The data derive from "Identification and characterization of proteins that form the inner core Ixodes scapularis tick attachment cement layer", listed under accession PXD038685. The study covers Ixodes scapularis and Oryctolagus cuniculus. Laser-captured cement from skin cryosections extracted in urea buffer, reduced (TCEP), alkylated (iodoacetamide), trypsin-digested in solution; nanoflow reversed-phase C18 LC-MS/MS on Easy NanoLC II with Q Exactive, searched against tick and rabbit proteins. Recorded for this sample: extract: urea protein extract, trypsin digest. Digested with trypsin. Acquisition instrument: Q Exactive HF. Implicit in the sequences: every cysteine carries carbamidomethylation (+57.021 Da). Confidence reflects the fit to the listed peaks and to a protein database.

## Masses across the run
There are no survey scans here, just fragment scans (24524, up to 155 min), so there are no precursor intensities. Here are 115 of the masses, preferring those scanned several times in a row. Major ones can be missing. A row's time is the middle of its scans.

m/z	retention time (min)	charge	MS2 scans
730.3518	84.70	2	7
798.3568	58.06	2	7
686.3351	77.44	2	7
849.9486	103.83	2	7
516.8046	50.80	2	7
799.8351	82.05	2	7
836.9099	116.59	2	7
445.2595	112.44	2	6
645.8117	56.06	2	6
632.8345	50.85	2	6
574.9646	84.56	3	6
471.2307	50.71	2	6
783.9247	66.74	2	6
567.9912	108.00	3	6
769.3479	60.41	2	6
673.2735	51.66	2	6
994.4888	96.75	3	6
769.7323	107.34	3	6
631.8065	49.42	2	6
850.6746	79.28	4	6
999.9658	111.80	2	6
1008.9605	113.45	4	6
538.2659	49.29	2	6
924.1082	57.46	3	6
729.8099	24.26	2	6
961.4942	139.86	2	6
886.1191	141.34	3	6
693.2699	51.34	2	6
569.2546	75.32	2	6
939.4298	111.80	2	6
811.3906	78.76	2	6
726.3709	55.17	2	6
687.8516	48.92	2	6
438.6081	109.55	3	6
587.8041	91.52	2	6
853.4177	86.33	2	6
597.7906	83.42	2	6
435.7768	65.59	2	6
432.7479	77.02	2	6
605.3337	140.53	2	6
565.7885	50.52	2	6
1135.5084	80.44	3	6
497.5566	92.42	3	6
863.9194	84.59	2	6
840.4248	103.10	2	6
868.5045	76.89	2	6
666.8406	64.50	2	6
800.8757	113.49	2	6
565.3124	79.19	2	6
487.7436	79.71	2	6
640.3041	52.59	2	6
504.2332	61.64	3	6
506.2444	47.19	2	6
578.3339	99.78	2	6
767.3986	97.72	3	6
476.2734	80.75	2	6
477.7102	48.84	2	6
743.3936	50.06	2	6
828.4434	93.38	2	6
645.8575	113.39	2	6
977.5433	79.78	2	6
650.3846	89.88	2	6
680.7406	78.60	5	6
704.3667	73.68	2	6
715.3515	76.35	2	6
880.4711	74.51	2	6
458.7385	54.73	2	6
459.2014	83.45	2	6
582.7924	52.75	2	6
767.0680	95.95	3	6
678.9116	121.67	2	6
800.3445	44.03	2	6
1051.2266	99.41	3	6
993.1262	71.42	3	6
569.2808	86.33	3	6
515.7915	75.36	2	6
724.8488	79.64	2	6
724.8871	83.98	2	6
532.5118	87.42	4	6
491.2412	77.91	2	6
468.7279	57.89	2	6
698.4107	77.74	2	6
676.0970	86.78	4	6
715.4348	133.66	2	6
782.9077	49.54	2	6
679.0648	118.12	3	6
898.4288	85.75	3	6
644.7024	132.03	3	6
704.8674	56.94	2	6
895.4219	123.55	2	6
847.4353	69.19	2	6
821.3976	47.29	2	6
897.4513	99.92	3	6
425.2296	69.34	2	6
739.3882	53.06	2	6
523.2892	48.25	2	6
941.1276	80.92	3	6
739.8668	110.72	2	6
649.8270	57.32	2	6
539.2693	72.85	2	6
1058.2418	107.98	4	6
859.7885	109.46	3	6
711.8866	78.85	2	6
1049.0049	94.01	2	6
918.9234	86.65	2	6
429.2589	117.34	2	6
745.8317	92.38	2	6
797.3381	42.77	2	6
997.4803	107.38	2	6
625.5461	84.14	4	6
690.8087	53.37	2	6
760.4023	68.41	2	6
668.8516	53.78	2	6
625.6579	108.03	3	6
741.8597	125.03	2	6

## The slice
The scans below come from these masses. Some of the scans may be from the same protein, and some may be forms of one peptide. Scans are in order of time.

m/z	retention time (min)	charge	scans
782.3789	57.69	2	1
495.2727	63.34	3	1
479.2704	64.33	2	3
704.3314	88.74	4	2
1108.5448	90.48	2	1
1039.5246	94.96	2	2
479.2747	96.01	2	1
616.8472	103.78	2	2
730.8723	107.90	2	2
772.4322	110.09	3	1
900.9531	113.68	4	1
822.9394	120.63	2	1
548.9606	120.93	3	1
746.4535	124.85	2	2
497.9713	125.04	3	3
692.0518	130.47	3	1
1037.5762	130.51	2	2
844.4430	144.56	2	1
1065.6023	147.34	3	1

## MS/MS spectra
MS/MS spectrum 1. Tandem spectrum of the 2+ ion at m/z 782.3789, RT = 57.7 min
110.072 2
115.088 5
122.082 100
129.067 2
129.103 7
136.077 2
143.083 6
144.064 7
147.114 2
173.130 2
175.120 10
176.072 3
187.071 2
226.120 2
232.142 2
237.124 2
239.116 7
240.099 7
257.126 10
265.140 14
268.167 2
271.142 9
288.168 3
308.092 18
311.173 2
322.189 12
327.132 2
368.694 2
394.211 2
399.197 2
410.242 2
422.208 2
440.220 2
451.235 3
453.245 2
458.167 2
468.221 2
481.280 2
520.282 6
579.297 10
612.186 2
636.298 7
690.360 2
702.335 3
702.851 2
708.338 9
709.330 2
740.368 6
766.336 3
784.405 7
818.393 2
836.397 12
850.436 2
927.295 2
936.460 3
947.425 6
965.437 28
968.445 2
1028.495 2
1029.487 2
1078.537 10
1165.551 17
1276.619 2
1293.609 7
Likeliest peptide: AAQQSIEQEQEFR
Match probability: 99%
From: Talin, putative (IscW_ISCW023338, B7QM86)
Interpreted peaks: 175.120 y_1, 322.189 y_2, 451.235 y_3, 579.297 y_4, 708.338 y_5, 836.397 y_6, 965.437 y_7, 1078.537 y_8, 1165.551 y_9, 1293.609 y_10, 143.083 b_2, 271.142 b_3, 399.197 b_4, 818.393 y_6-H2O, 947.425 y_7-H2O, 702.335 y_11-H2O^2, 468.221 b_5-H2O, 968.445 b_9-NH3, 115.088 a_2

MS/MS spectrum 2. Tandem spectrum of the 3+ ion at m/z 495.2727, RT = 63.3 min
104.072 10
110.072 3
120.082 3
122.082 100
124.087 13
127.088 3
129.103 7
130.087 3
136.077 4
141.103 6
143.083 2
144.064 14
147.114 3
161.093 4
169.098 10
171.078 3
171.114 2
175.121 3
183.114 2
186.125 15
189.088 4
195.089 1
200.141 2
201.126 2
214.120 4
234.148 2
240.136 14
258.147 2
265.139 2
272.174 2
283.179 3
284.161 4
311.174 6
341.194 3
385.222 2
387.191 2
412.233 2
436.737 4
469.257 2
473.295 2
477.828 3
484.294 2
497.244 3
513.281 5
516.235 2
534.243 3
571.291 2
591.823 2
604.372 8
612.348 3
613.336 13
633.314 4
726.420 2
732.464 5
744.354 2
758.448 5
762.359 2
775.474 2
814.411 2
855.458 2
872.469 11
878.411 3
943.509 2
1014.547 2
Likeliest peptide: TSLPAAAPYLSAHGK
Match probability: 99%
From: Secreted protein, putative (IscW_ISCW007270, B7PSC3)
Interpreted peaks: 147.114 y_1, 341.194 y_3, 412.233 y_4, 612.348 y_6, 872.469 y_8, 436.737 y_8^2, 943.509 y_9, 1014.547 y_10, 591.823 y_12^2, 189.088 b_2, 129.103 y_1-H2O, 130.087 y_1-NH3, 186.125 y_2-H2O, 171.078 b_2-H2O, 284.161 b_3-H2O, 161.093 a_2, 110.072 imm H, 136.077 imm Y

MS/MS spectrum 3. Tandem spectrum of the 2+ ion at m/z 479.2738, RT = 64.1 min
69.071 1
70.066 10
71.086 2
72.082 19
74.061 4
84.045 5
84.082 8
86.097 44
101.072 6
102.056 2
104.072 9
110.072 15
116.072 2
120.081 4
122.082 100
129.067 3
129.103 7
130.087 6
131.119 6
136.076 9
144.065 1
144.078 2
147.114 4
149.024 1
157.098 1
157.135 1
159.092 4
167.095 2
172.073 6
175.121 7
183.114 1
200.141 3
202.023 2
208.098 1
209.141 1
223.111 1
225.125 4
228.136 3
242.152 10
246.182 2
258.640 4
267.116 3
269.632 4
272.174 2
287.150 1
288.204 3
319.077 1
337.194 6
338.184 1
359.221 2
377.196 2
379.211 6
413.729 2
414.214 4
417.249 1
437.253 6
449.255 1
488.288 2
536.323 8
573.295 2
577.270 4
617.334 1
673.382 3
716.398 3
Likeliest peptide: IQVEAELR
Match probability: 80%
From: 14-3-3 protein epsilon (IscW_ISCW011376, B7Q5I4), if the peptide is right
Interpreted peaks: 175.121 y_1, 288.204 y_2, 417.249 y_3, 488.288 y_4, 617.334 y_5, 716.398 y_6, 242.152 b_2, 413.729 y_7-H2O^2, 414.214 y_7-NH3^2, 225.125 b_2-NH3, 72.082 imm V, 84.045 imm E-H2O, 86.097 imm L/I, 101.072 imm Q, 102.056 imm E

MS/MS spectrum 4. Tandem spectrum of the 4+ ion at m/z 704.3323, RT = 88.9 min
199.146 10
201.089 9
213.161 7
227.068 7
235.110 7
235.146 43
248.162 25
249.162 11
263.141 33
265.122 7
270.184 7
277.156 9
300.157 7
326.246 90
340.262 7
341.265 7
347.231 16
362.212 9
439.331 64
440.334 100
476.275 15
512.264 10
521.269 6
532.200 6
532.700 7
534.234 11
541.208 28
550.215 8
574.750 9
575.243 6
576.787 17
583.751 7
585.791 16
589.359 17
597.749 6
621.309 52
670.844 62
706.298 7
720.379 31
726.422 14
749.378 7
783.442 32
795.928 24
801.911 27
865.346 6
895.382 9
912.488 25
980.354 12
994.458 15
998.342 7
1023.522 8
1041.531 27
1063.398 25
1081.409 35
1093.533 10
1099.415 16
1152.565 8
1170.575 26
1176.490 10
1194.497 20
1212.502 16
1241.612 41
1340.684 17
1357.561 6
Likeliest peptide: no confident match

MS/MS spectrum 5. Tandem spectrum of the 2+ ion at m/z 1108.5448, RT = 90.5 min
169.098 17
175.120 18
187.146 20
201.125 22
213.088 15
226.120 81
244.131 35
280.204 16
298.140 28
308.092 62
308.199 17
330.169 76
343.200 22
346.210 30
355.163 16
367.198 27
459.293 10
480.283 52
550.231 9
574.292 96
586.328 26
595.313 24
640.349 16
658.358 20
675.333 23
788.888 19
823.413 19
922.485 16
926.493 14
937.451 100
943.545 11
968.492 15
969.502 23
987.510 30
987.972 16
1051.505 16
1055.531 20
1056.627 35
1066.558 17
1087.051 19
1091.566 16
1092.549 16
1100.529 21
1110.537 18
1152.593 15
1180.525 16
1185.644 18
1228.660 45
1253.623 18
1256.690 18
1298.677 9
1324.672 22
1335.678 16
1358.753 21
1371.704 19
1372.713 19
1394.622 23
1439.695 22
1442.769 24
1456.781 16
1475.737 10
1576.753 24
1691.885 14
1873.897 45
Likeliest peptide: TIGEEDEADAELQDQLLGAAK
Match probability: 80%
From: Talin, putative (IscW_ISCW023338, B7QM86), if the peptide is right
Interpreted peaks: 346.210 y_4, 459.293 y_5, 1185.644 y_11, 1256.690 y_12, 1371.704 y_13, 1442.769 y_14, 201.125 y_2-NH3, 926.493 y_9-NH3, 187.146 a_2, 1372.713 y_13 isotope

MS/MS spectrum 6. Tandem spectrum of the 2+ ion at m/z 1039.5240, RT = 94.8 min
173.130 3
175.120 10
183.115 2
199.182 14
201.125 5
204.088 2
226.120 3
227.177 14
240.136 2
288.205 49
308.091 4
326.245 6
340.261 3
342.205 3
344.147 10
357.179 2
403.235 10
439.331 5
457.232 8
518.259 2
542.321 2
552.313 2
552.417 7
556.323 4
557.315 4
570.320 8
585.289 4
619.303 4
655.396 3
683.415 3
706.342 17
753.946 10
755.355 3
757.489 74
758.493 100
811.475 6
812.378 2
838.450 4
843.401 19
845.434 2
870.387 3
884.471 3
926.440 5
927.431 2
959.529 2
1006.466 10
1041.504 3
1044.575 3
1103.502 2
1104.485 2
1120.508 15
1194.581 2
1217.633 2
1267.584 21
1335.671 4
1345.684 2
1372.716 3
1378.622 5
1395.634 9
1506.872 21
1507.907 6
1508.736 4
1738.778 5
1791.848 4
Likeliest peptide: unknown

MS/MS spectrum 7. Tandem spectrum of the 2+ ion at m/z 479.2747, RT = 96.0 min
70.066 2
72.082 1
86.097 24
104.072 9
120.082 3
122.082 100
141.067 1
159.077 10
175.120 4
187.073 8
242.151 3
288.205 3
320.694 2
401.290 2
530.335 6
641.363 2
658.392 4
Likeliest peptide: DALQELLR
Match probability: 99%
From: Talin, putative (IscW_ISCW023338, B7QM86)
Interpreted peaks: 175.120 y_1, 288.205 y_2, 401.290 y_3, 530.335 y_4, 658.392 y_5, 187.073 b_2, 641.363 y_5-NH3, 320.694 y_5-H2O^2, 159.077 a_2, 86.097 imm L/I

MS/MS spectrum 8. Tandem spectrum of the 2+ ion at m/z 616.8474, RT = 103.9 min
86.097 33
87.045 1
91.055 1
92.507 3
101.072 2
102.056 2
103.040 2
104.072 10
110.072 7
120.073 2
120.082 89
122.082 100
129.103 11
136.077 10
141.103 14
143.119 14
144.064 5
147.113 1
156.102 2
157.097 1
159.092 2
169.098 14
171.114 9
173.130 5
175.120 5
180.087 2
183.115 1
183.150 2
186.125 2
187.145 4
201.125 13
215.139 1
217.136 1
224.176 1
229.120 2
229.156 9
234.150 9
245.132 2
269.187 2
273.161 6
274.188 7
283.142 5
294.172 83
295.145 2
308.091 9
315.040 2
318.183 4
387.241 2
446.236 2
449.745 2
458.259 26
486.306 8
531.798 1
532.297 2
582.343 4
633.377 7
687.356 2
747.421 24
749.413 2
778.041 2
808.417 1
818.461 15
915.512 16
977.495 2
Likeliest peptide: GLFPANFTRPI
Match probability: 99%
From: Bridging integrator, putative (IscW_ISCW005475, B7PLE6)
Interpreted peaks: 229.156 y_2, 486.306 y_4, 633.377 y_5, 747.421 y_6, 818.461 y_7, 915.512 y_8, 458.259 y_8^2, 531.798 y_9^2, 171.114 b_2, 318.183 b_3, 449.745 y_8-NH3^2, 143.119 a_2, 141.103 internal-PA-CO, 169.098 internal-PA, 217.136 internal-FP-CO, 245.132 internal-FP, 283.142 internal-PAN, 86.097 imm L/I, 120.082 imm F, 532.297 y_9^2 isotope

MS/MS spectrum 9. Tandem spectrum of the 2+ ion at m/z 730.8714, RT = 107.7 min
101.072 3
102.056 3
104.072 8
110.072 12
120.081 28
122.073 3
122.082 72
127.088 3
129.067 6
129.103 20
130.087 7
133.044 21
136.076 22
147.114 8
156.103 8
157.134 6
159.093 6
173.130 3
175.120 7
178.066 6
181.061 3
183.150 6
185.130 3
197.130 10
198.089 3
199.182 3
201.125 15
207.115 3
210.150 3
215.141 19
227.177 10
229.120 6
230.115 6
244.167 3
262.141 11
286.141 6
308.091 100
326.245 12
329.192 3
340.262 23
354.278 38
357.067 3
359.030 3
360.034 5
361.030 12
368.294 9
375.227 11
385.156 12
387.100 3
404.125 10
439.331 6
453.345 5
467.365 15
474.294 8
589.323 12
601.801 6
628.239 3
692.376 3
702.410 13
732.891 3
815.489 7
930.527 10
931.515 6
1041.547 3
Likeliest peptide: EICQDILDVLDK
Match probability: 99%
From: 14-3-3 protein epsilon (IscW_ISCW011376, B7Q5I4)
Interpreted peaks: 147.114 y_1, 262.141 y_2, 375.227 y_3, 474.294 y_4, 589.323 y_5, 702.410 y_6, 815.489 y_7, 930.527 y_8, 129.103 y_1-H2O, 130.087 y_1-NH3, 1041.547 y_9-NH3, 385.156 b_3-H2O, 628.239 b_5-H2O, 102.056 a_1, 215.141 a_2, 101.072 imm Q, 133.044 imm C(cam)

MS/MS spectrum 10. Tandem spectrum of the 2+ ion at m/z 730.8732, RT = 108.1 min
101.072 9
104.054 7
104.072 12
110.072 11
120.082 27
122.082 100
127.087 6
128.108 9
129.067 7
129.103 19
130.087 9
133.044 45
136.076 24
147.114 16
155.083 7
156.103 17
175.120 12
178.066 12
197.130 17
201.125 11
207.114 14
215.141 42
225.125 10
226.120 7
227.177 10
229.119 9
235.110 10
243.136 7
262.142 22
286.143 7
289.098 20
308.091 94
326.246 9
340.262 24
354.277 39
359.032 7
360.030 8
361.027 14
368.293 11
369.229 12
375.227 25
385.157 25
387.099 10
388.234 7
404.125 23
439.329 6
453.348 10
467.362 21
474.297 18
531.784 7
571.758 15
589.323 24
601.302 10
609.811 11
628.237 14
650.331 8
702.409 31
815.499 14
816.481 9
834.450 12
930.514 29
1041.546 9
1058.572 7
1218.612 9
Same precursor as scan 9 and at about the same time. Recurring here: scan 9's y_1, y_2, y_3, y_4, y_5, y_6, y_7 and y_8.
Likeliest peptide: EICQDILDVLDK
Match probability: 99%
From: 14-3-3 protein epsilon (IscW_ISCW011376, B7Q5I4)
Interpreted peaks: 147.114 y_1, 262.142 y_2, 375.227 y_3, 474.297 y_4, 589.323 y_5, 702.409 y_6, 815.499 y_7, 930.514 y_8, 1058.572 y_9, 1218.612 y_10, 609.811 y_10^2, 243.136 b_2, 129.103 y_1-H2O, 130.087 y_1-NH3, 1041.546 y_9-NH3, 601.302 y_10-NH3^2, 225.125 b_2-H2O, 385.157 b_3-H2O, 215.141 a_2, 404.125 internal-CQD, 101.072 imm Q, 133.044 imm C(cam)

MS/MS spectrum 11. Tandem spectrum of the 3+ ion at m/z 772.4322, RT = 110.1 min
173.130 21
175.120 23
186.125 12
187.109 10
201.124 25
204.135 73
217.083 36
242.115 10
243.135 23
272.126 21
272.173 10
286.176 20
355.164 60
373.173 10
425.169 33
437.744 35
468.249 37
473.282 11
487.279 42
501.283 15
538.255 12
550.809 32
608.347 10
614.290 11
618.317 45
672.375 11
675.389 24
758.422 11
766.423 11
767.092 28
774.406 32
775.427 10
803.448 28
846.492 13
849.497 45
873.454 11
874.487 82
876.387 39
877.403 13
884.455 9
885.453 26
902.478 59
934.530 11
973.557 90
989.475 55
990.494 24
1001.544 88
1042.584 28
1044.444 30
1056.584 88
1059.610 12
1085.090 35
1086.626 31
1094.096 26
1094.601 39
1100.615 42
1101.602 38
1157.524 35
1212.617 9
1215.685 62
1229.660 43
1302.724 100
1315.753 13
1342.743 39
Likeliest peptide: YRELLQAVLEVVQRPTSEGK
Match probability: 99%
From: Talin, putative (IscW_ISCW023338, B7QM86)
Interpreted peaks: 204.135 y_2, 618.317 y_6, 902.478 y_8, 1001.544 y_9, 501.283 y_9^2, 1100.615 y_10, 550.809 y_10^2, 1229.660 y_11, 1342.743 y_12, 675.389 b_5, 803.448 b_6, 874.487 b_7, 437.744 b_7^2, 973.557 b_8, 487.279 b_8^2, 1215.685 b_10, 608.347 b_10^2, 849.497 b_14^2, 1056.584 b_18^2, 1085.090 b_19^2, 186.125 y_2-H2O, 187.109 y_2-NH3, 885.453 y_8-NH3, 846.492 a_7, 766.423 p-H2O^3, 217.083 internal-SE, 243.135 internal-EL

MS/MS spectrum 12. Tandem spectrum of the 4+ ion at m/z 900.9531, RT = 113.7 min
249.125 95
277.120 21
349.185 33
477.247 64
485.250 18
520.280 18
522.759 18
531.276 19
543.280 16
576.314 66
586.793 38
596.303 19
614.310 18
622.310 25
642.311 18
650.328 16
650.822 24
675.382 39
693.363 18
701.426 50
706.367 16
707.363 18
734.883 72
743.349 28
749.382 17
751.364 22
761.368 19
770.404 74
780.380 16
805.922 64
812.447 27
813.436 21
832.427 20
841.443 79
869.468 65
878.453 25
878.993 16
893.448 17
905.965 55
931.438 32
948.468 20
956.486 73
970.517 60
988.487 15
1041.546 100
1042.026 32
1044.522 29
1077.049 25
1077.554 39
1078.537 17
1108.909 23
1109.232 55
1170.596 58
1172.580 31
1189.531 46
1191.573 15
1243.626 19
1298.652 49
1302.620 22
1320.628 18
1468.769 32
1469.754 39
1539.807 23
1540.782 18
Likeliest peptide: EFPSSGRPYGELQAGLTEAAAGLQEATGHVVQSSR
Match probability: 99%
From: Talin, putative (IscW_ISCW023338, B7QM86)
Interpreted peaks: 349.185 y_3, 477.247 y_4, 576.314 y_5, 675.382 y_6, 812.447 y_7, 869.468 y_8, 970.517 y_9, 1041.546 y_10, 1170.596 y_11, 1298.652 y_12, 706.367 y_13^2, 1468.769 y_14, 734.883 y_14^2, 1539.807 y_15, 770.404 y_15^2, 805.922 y_16^2, 841.443 y_17^2, 905.965 y_18^2, 956.486 y_19^2, 1077.049 y_22^2, 1108.909 y_33^3, 277.120 b_2, 761.368 b_7, 1320.628 b_12, 832.427 y_17-H2O^2, 743.349 b_7-H2O, 1189.531 b_11-H2O, 1302.620 b_12-H2O, 751.364 b_14-H2O^2, 249.125 a_2, 485.250 internal-PSSGR, 1077.554 y_22^2 isotope

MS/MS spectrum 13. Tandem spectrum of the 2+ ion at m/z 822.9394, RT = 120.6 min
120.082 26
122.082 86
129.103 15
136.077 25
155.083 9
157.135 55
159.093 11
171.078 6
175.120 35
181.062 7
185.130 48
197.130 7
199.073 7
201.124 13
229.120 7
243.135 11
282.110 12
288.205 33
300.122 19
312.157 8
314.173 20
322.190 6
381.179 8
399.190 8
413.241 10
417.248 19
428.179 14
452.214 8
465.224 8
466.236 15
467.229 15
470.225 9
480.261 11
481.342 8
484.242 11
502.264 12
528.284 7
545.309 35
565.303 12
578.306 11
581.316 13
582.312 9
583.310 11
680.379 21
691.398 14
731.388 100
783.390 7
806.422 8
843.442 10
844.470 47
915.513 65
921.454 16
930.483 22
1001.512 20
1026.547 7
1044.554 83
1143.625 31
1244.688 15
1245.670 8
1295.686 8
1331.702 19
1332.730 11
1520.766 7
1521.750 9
Likeliest peptide: ALESTVEAIWQEIR
Match probability: 99%
From: Talin, putative (IscW_ISCW023338, B7QM86)
Interpreted peaks: 175.120 y_1, 288.205 y_2, 417.248 y_3, 545.309 y_4, 731.388 y_5, 844.470 y_6, 915.513 y_7, 1044.554 y_8, 1143.625 y_9, 1331.702 y_11, 185.130 b_2, 314.173 b_3, 528.284 y_4-NH3, 1026.547 y_8-H2O, 484.242 b_5-H2O, 583.310 b_6-H2O, 783.390 b_8-H2O, 157.135 a_2, 201.124 internal-TV, 229.120 internal-VE, 243.135 internal-LE, 413.241 internal-VEAI, 159.093 imm W

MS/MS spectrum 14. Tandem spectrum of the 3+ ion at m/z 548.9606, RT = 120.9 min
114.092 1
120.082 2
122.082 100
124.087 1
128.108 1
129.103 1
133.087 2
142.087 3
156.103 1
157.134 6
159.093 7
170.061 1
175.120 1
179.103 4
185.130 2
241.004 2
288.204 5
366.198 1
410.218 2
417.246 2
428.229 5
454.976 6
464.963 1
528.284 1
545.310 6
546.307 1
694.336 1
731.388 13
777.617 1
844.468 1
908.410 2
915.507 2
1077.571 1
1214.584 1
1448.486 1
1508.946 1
Same neutral mass as scan 13, at another charge and at about the same time. Shared peaks include scan 13's b_2, y_1, y_2, y_3, y_4, y_5, y_6 and y_7.
Likeliest peptide: ALESTVEAIWQEIR
Match probability: 99%
From: Talin, putative (IscW_ISCW023338, B7QM86)
Interpreted peaks: 175.120 y_1, 288.204 y_2, 417.246 y_3, 545.310 y_4, 731.388 y_5, 366.198 y_5^2, 844.468 y_6, 915.507 y_7, 185.130 b_2, 528.284 y_4-NH3, 157.134 a_2, 428.229 internal-IWQ, 159.093 imm W

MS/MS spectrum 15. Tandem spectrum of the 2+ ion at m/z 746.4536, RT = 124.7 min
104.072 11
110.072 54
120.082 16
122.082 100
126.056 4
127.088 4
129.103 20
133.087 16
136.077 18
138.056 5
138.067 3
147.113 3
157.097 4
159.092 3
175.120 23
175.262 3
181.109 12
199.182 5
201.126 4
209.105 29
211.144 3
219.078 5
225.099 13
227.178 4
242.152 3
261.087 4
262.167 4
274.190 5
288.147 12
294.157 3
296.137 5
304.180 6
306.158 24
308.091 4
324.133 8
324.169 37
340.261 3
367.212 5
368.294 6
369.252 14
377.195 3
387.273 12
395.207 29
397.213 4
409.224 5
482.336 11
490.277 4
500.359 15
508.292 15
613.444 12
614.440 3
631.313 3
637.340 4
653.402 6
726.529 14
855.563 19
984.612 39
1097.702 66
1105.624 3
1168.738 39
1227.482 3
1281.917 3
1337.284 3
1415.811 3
Likeliest peptide: VSHALEELLLLVR
Match probability: 99%
From: Talin, putative (IscW_ISCW023338, B7QM86)
Interpreted peaks: 175.120 y_1, 274.190 y_2, 387.273 y_3, 500.359 y_4, 613.444 y_5, 726.529 y_6, 984.612 y_8, 1097.702 y_9, 1168.738 y_10, 653.402 y_11^2, 324.169 b_3, 395.207 b_4, 508.292 b_5, 637.340 b_6, 1105.624 b_10, 306.158 b_3-H2O, 377.195 b_4-H2O, 490.277 b_5-H2O, 367.212 a_4, 181.109 internal-HA-CO, 199.182 internal-LL-CO, 209.105 internal-HA, 225.099 internal-SH, 227.178 internal-LL, 296.137 internal-SHA, 340.261 internal-LLL, 409.224 internal-SHAL, 110.072 imm H

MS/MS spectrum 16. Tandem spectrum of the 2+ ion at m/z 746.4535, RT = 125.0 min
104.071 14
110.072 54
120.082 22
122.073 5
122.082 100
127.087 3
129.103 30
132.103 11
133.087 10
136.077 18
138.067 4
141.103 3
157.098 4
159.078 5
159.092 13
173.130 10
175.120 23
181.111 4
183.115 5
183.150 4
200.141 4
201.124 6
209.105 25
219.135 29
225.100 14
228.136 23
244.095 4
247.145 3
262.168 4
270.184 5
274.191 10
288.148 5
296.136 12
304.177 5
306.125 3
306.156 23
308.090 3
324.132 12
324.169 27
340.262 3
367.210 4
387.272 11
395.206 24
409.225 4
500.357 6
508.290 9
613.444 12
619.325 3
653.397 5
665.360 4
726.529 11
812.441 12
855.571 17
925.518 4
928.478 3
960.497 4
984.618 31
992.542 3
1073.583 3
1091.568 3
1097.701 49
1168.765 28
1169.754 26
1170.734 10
Same precursor as scan 15 and at about the same time. The peaks in common include that scan's y_2, y_3, y_4, y_5, y_6, y_8, y_9 and y_11^2.
Likeliest peptide: VSHALEELLLLVR
Match probability: 99%
From: Talin, putative (IscW_ISCW023338, B7QM86)
Interpreted peaks: 175.120 y_1, 274.191 y_2, 387.272 y_3, 500.357 y_4, 613.444 y_5, 726.529 y_6, 855.571 y_7, 984.618 y_8, 1097.701 y_9, 653.397 y_11^2, 324.169 b_3, 395.206 b_4, 508.290 b_5, 992.542 b_9, 306.156 b_3-H2O, 619.325 b_6-H2O, 367.210 a_4, 296.136 internal-SHA, 340.262 internal-LLL, 409.225 internal-SHAL, 110.072 imm H

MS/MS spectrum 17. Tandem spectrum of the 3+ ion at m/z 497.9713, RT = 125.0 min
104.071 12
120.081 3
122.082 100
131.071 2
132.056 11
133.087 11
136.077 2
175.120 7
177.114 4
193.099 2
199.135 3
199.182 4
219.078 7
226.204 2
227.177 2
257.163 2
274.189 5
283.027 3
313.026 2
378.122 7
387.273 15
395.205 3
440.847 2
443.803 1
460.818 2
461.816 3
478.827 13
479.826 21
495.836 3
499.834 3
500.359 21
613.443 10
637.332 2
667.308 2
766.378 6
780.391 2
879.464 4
The same neutral mass as scan 16, in a different charge state and at about the same time. The peaks in common include scan 16's b_4, y_1, y_2, y_3, y_4 and y_5.
Likeliest peptide: VSHALEELLLLVR
Match probability: 99%
From: Talin, putative (IscW_ISCW023338, B7QM86)
Interpreted peaks: 175.120 y_1, 274.189 y_2, 387.273 y_3, 500.359 y_4, 613.443 y_5, 395.205 b_4, 637.332 b_6, 766.378 b_7, 879.464 b_8, 257.163 y_2-NH3

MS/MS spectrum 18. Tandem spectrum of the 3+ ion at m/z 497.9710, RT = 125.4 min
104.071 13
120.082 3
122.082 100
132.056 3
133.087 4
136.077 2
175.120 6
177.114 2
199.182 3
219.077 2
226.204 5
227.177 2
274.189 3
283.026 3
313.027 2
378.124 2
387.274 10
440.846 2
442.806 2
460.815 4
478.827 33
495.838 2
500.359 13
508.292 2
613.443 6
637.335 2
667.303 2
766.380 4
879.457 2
Same precursor as scan 17 and at about the same time. The peaks in common include that scan's b_6, b_7, b_8, y_1, y_2, y_3, y_4 and y_5.
Likeliest peptide: VSHALEELLLLVR
Match probability: 99%
From: Talin, putative (IscW_ISCW023338, B7QM86)
Interpreted peaks: 175.120 y_1, 274.189 y_2, 387.274 y_3, 500.359 y_4, 613.443 y_5, 508.292 b_5, 637.335 b_6, 766.380 b_7, 879.457 b_8

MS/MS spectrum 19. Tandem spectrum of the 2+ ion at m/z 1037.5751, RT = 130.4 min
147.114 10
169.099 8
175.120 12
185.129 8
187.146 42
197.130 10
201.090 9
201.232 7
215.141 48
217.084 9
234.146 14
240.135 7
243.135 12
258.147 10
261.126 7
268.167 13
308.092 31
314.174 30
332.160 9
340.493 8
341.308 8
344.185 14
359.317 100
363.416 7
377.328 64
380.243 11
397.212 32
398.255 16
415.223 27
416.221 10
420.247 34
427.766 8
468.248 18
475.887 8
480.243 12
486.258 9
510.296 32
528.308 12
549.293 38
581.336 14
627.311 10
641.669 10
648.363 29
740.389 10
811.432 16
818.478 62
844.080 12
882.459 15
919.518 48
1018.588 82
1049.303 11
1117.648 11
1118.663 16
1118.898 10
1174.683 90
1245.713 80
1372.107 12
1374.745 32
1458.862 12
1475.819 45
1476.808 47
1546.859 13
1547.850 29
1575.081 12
Likeliest peptide: TLEALATEAGVVTGLVESVSK
Match probability: 99%
From: Talin, putative (IscW_ISCW023338, B7QM86)
Interpreted peaks: 147.114 y_1, 234.146 y_2, 420.247 y_4, 549.293 y_5, 648.363 y_6, 818.478 y_8, 919.518 y_9, 1018.588 y_10, 1117.648 y_11, 1174.683 y_12, 1245.713 y_13, 1374.745 y_14, 1475.819 y_15, 1546.859 y_16, 215.141 b_2, 344.185 b_3, 415.223 b_4, 528.308 b_5, 197.130 b_2-H2O, 397.212 b_4-H2O, 510.296 b_5-H2O, 581.336 b_6-H2O, 811.432 b_8-H2O, 882.459 b_9-H2O, 187.146 a_2, 185.129 internal-AL, 201.090 internal-EA, 217.084 internal-ES, 240.135 internal-VTG-H2O, 243.135 internal-LE, 258.147 internal-VTG, 314.174 internal-LEA

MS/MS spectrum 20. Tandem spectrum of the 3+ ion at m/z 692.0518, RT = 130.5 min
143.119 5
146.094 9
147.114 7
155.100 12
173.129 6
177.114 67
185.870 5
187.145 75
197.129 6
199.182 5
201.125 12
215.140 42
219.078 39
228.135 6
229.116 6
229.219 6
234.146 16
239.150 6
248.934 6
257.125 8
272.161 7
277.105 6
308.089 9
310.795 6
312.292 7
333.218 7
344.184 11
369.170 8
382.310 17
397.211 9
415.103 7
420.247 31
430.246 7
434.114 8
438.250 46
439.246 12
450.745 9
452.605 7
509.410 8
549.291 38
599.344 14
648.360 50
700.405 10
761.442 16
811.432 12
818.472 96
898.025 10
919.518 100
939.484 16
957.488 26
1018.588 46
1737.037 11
Same neutral mass as scan 19, in a different charge state and at about the same time. Recurring here: scan 19's y_1, y_2, y_4, y_5, y_6, y_8, y_9 and y_10.
Likeliest peptide: TLEALATEAGVVTGLVESVSK
Match probability: 99%
From: Talin, putative (IscW_ISCW023338, B7QM86)
Interpreted peaks: 147.114 y_1, 234.146 y_2, 333.218 y_3, 420.247 y_4, 549.291 y_5, 648.360 y_6, 761.442 y_7, 818.472 y_8, 919.518 y_9, 1018.588 y_10, 215.140 b_2, 344.184 b_3, 599.344 b_6, 957.488 b_10, 197.129 b_2-H2O, 397.211 b_4-H2O, 811.432 b_8-H2O, 939.484 b_10-H2O, 187.145 a_2, 173.129 internal-VT-CO, 201.125 internal-VT, 228.135 internal-AGV, 272.161 internal-TGL

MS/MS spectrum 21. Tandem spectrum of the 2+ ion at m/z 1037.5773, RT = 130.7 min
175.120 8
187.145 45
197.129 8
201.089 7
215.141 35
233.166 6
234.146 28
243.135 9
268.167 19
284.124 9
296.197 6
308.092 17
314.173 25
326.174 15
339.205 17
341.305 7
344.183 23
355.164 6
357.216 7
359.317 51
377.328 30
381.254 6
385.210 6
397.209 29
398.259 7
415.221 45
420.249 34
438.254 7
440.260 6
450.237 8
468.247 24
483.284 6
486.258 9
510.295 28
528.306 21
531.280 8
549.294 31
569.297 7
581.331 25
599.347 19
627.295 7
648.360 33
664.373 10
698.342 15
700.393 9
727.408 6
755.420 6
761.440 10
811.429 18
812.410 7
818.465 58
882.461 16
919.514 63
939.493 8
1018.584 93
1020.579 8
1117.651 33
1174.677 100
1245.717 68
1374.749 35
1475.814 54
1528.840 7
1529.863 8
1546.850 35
The same precursor as scan 19 and at about the same time. Recurring here: that scan's y_9, y_10, y_11, y_12, y_13, y_14, y_15 and y_16.
Likeliest peptide: TLEALATEAGVVTGLVESVSK
Match probability: 99%
From: Talin, putative (IscW_ISCW023338, B7QM86)
Interpreted peaks: 234.146 y_2, 420.249 y_4, 549.294 y_5, 648.360 y_6, 761.440 y_7, 818.465 y_8, 919.514 y_9, 1018.584 y_10, 1117.651 y_11, 1174.677 y_12, 1245.717 y_13, 1374.749 y_14, 1475.814 y_15, 1546.850 y_16, 215.141 b_2, 344.183 b_3, 415.221 b_4, 528.306 b_5, 599.347 b_6, 700.393 b_7, 531.280 y_5-H2O, 1528.840 y_16-H2O, 197.129 b_2-H2O, 326.174 b_3-H2O, 397.209 b_4-H2O, 510.295 b_5-H2O, 581.331 b_6-H2O, 811.429 b_8-H2O, 882.461 b_9-H2O, 939.493 b_10-H2O, 187.145 a_2, 201.089 internal-EA, 243.135 internal-LE, 314.173 internal-LEA, 357.216 internal-ALAT, 385.210 internal-EALA

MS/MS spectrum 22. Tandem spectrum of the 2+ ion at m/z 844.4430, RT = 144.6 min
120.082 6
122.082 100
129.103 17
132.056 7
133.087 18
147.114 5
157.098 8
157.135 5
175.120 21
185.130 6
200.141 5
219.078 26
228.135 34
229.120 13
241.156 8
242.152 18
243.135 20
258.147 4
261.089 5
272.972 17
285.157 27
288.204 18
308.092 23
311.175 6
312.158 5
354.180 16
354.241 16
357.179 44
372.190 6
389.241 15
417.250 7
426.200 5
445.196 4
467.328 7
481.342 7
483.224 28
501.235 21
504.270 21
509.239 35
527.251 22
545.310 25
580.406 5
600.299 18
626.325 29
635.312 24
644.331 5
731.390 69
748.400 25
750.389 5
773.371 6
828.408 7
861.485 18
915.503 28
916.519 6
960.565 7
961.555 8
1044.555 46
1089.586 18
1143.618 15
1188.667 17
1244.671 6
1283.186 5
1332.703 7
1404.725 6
Relative to scan 13, this peptide measures about 43.01 Da heavier. The peaks in common include scan 13's y_1, y_2, y_3, y_4, y_5, y_7, y_8 and y_9. Moved by the same mass: scan 13's b_2 to 228.135, b_3 to 357.179.
Likeliest peptide: [Carbamyl]-ALESTVEAIWQEIR
Match probability: 85%
From: Talin, putative (IscW_ISCW023338, B7QM86)
Interpreted peaks: 175.120 y_1, 288.204 y_2, 417.250 y_3, 545.310 y_4, 731.390 y_5, 915.503 y_7, 1044.555 y_8, 1143.618 y_9, 1244.671 y_10, 228.135 b_2, 357.179 b_3, 644.331 b_6, 773.371 b_7, 426.200 b_4-H2O, 527.251 b_5-H2O, 626.325 b_6-H2O, 200.141 a_2

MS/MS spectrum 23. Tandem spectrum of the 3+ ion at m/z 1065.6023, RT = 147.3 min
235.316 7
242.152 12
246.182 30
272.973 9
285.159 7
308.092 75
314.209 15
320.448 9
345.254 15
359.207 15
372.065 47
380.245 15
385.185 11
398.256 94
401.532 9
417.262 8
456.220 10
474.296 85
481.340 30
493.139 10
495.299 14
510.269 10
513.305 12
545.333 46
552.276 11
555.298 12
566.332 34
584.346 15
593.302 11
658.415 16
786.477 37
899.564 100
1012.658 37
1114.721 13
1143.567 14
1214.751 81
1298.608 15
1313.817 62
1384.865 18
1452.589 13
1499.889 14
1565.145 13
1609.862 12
Likeliest peptide: TLVAGAASSQEQLAVAAQNAVTTILQLAEVVK
Match probability: 90%
From: Talin, putative (IscW_ISCW023338, B7QM86)
Interpreted peaks: 246.182 y_2, 345.254 y_3, 474.296 y_4, 545.333 y_5, 658.415 y_6, 786.477 y_7, 899.564 y_8, 1012.658 y_9, 1214.751 y_11, 1313.817 y_12, 1384.865 y_13, 314.209 b_3, 513.305 b_6, 584.346 b_7, 1143.567 b_12, 495.299 b_6-H2O, 566.332 b_7-H2O, 242.152 internal-QL, 285.159 internal-NAV, 385.185 internal-AAQN

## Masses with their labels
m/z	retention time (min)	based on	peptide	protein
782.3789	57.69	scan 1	AAQQSIEQEQEFR	Talin, putative (B7QM86)
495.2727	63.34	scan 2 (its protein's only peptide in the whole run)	TSLPAAAPYLSAHGK	Secreted protein, putative (B7PSC3) (rests on one peptide)
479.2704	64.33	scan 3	IQVEAELR (uncertain)	14-3-3 protein epsilon (B7Q5I4), if the peptide is right
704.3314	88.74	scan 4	unknown	-
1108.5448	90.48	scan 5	TIGEEDEADAELQDQLLGAAK (uncertain)	Talin, putative (B7QM86), if the peptide is right
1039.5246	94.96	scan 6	unknown	-
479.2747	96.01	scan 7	DALQELLR	Talin, putative (B7QM86)
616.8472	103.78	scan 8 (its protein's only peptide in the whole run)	GLFPANFTRPI	Bridging integrator, putative (B7PLE6) (rests on one peptide)
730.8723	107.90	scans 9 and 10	EICQDILDVLDK	14-3-3 protein epsilon (B7Q5I4)
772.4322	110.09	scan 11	YRELLQAVLEVVQRPTSEGK	Talin, putative (B7QM86)
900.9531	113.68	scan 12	EFPSSGRPYGELQAGLTEAAAGLQEATGHVVQSSR	Talin, putative (B7QM86)
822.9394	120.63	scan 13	ALESTVEAIWQEIR	Talin, putative (B7QM86)
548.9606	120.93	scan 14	ALESTVEAIWQEIR	Talin, putative (B7QM86)
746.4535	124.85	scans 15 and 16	VSHALEELLLLVR	Talin, putative (B7QM86)
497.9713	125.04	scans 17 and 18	VSHALEELLLLVR	Talin, putative (B7QM86)
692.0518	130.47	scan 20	TLEALATEAGVVTGLVESVSK	Talin, putative (B7QM86)
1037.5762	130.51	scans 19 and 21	TLEALATEAGVVTGLVESVSK	Talin, putative (B7QM86)
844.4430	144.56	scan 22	[Carbamyl]-ALESTVEAIWQEIR	Talin, putative (B7QM86)
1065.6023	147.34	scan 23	TLVAGAASSQEQLAVAAQNAVTTILQLAEVVK	Talin, putative (B7QM86)

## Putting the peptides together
- Scans 1, 7, 11, 12, 13, 14, 15, 16, 17, 18, 19, 20, 21, 22 and 23: 8 peptides of Talin, putative (IscW_ISCW023338, B7QM86). These scans cover residues 957-969, 1289-1323, 1866-1894, 2102-2133, 2215-2228, 2316-2335 and 2542-2554 of its 2605 residues. Scan 5 may belong here too.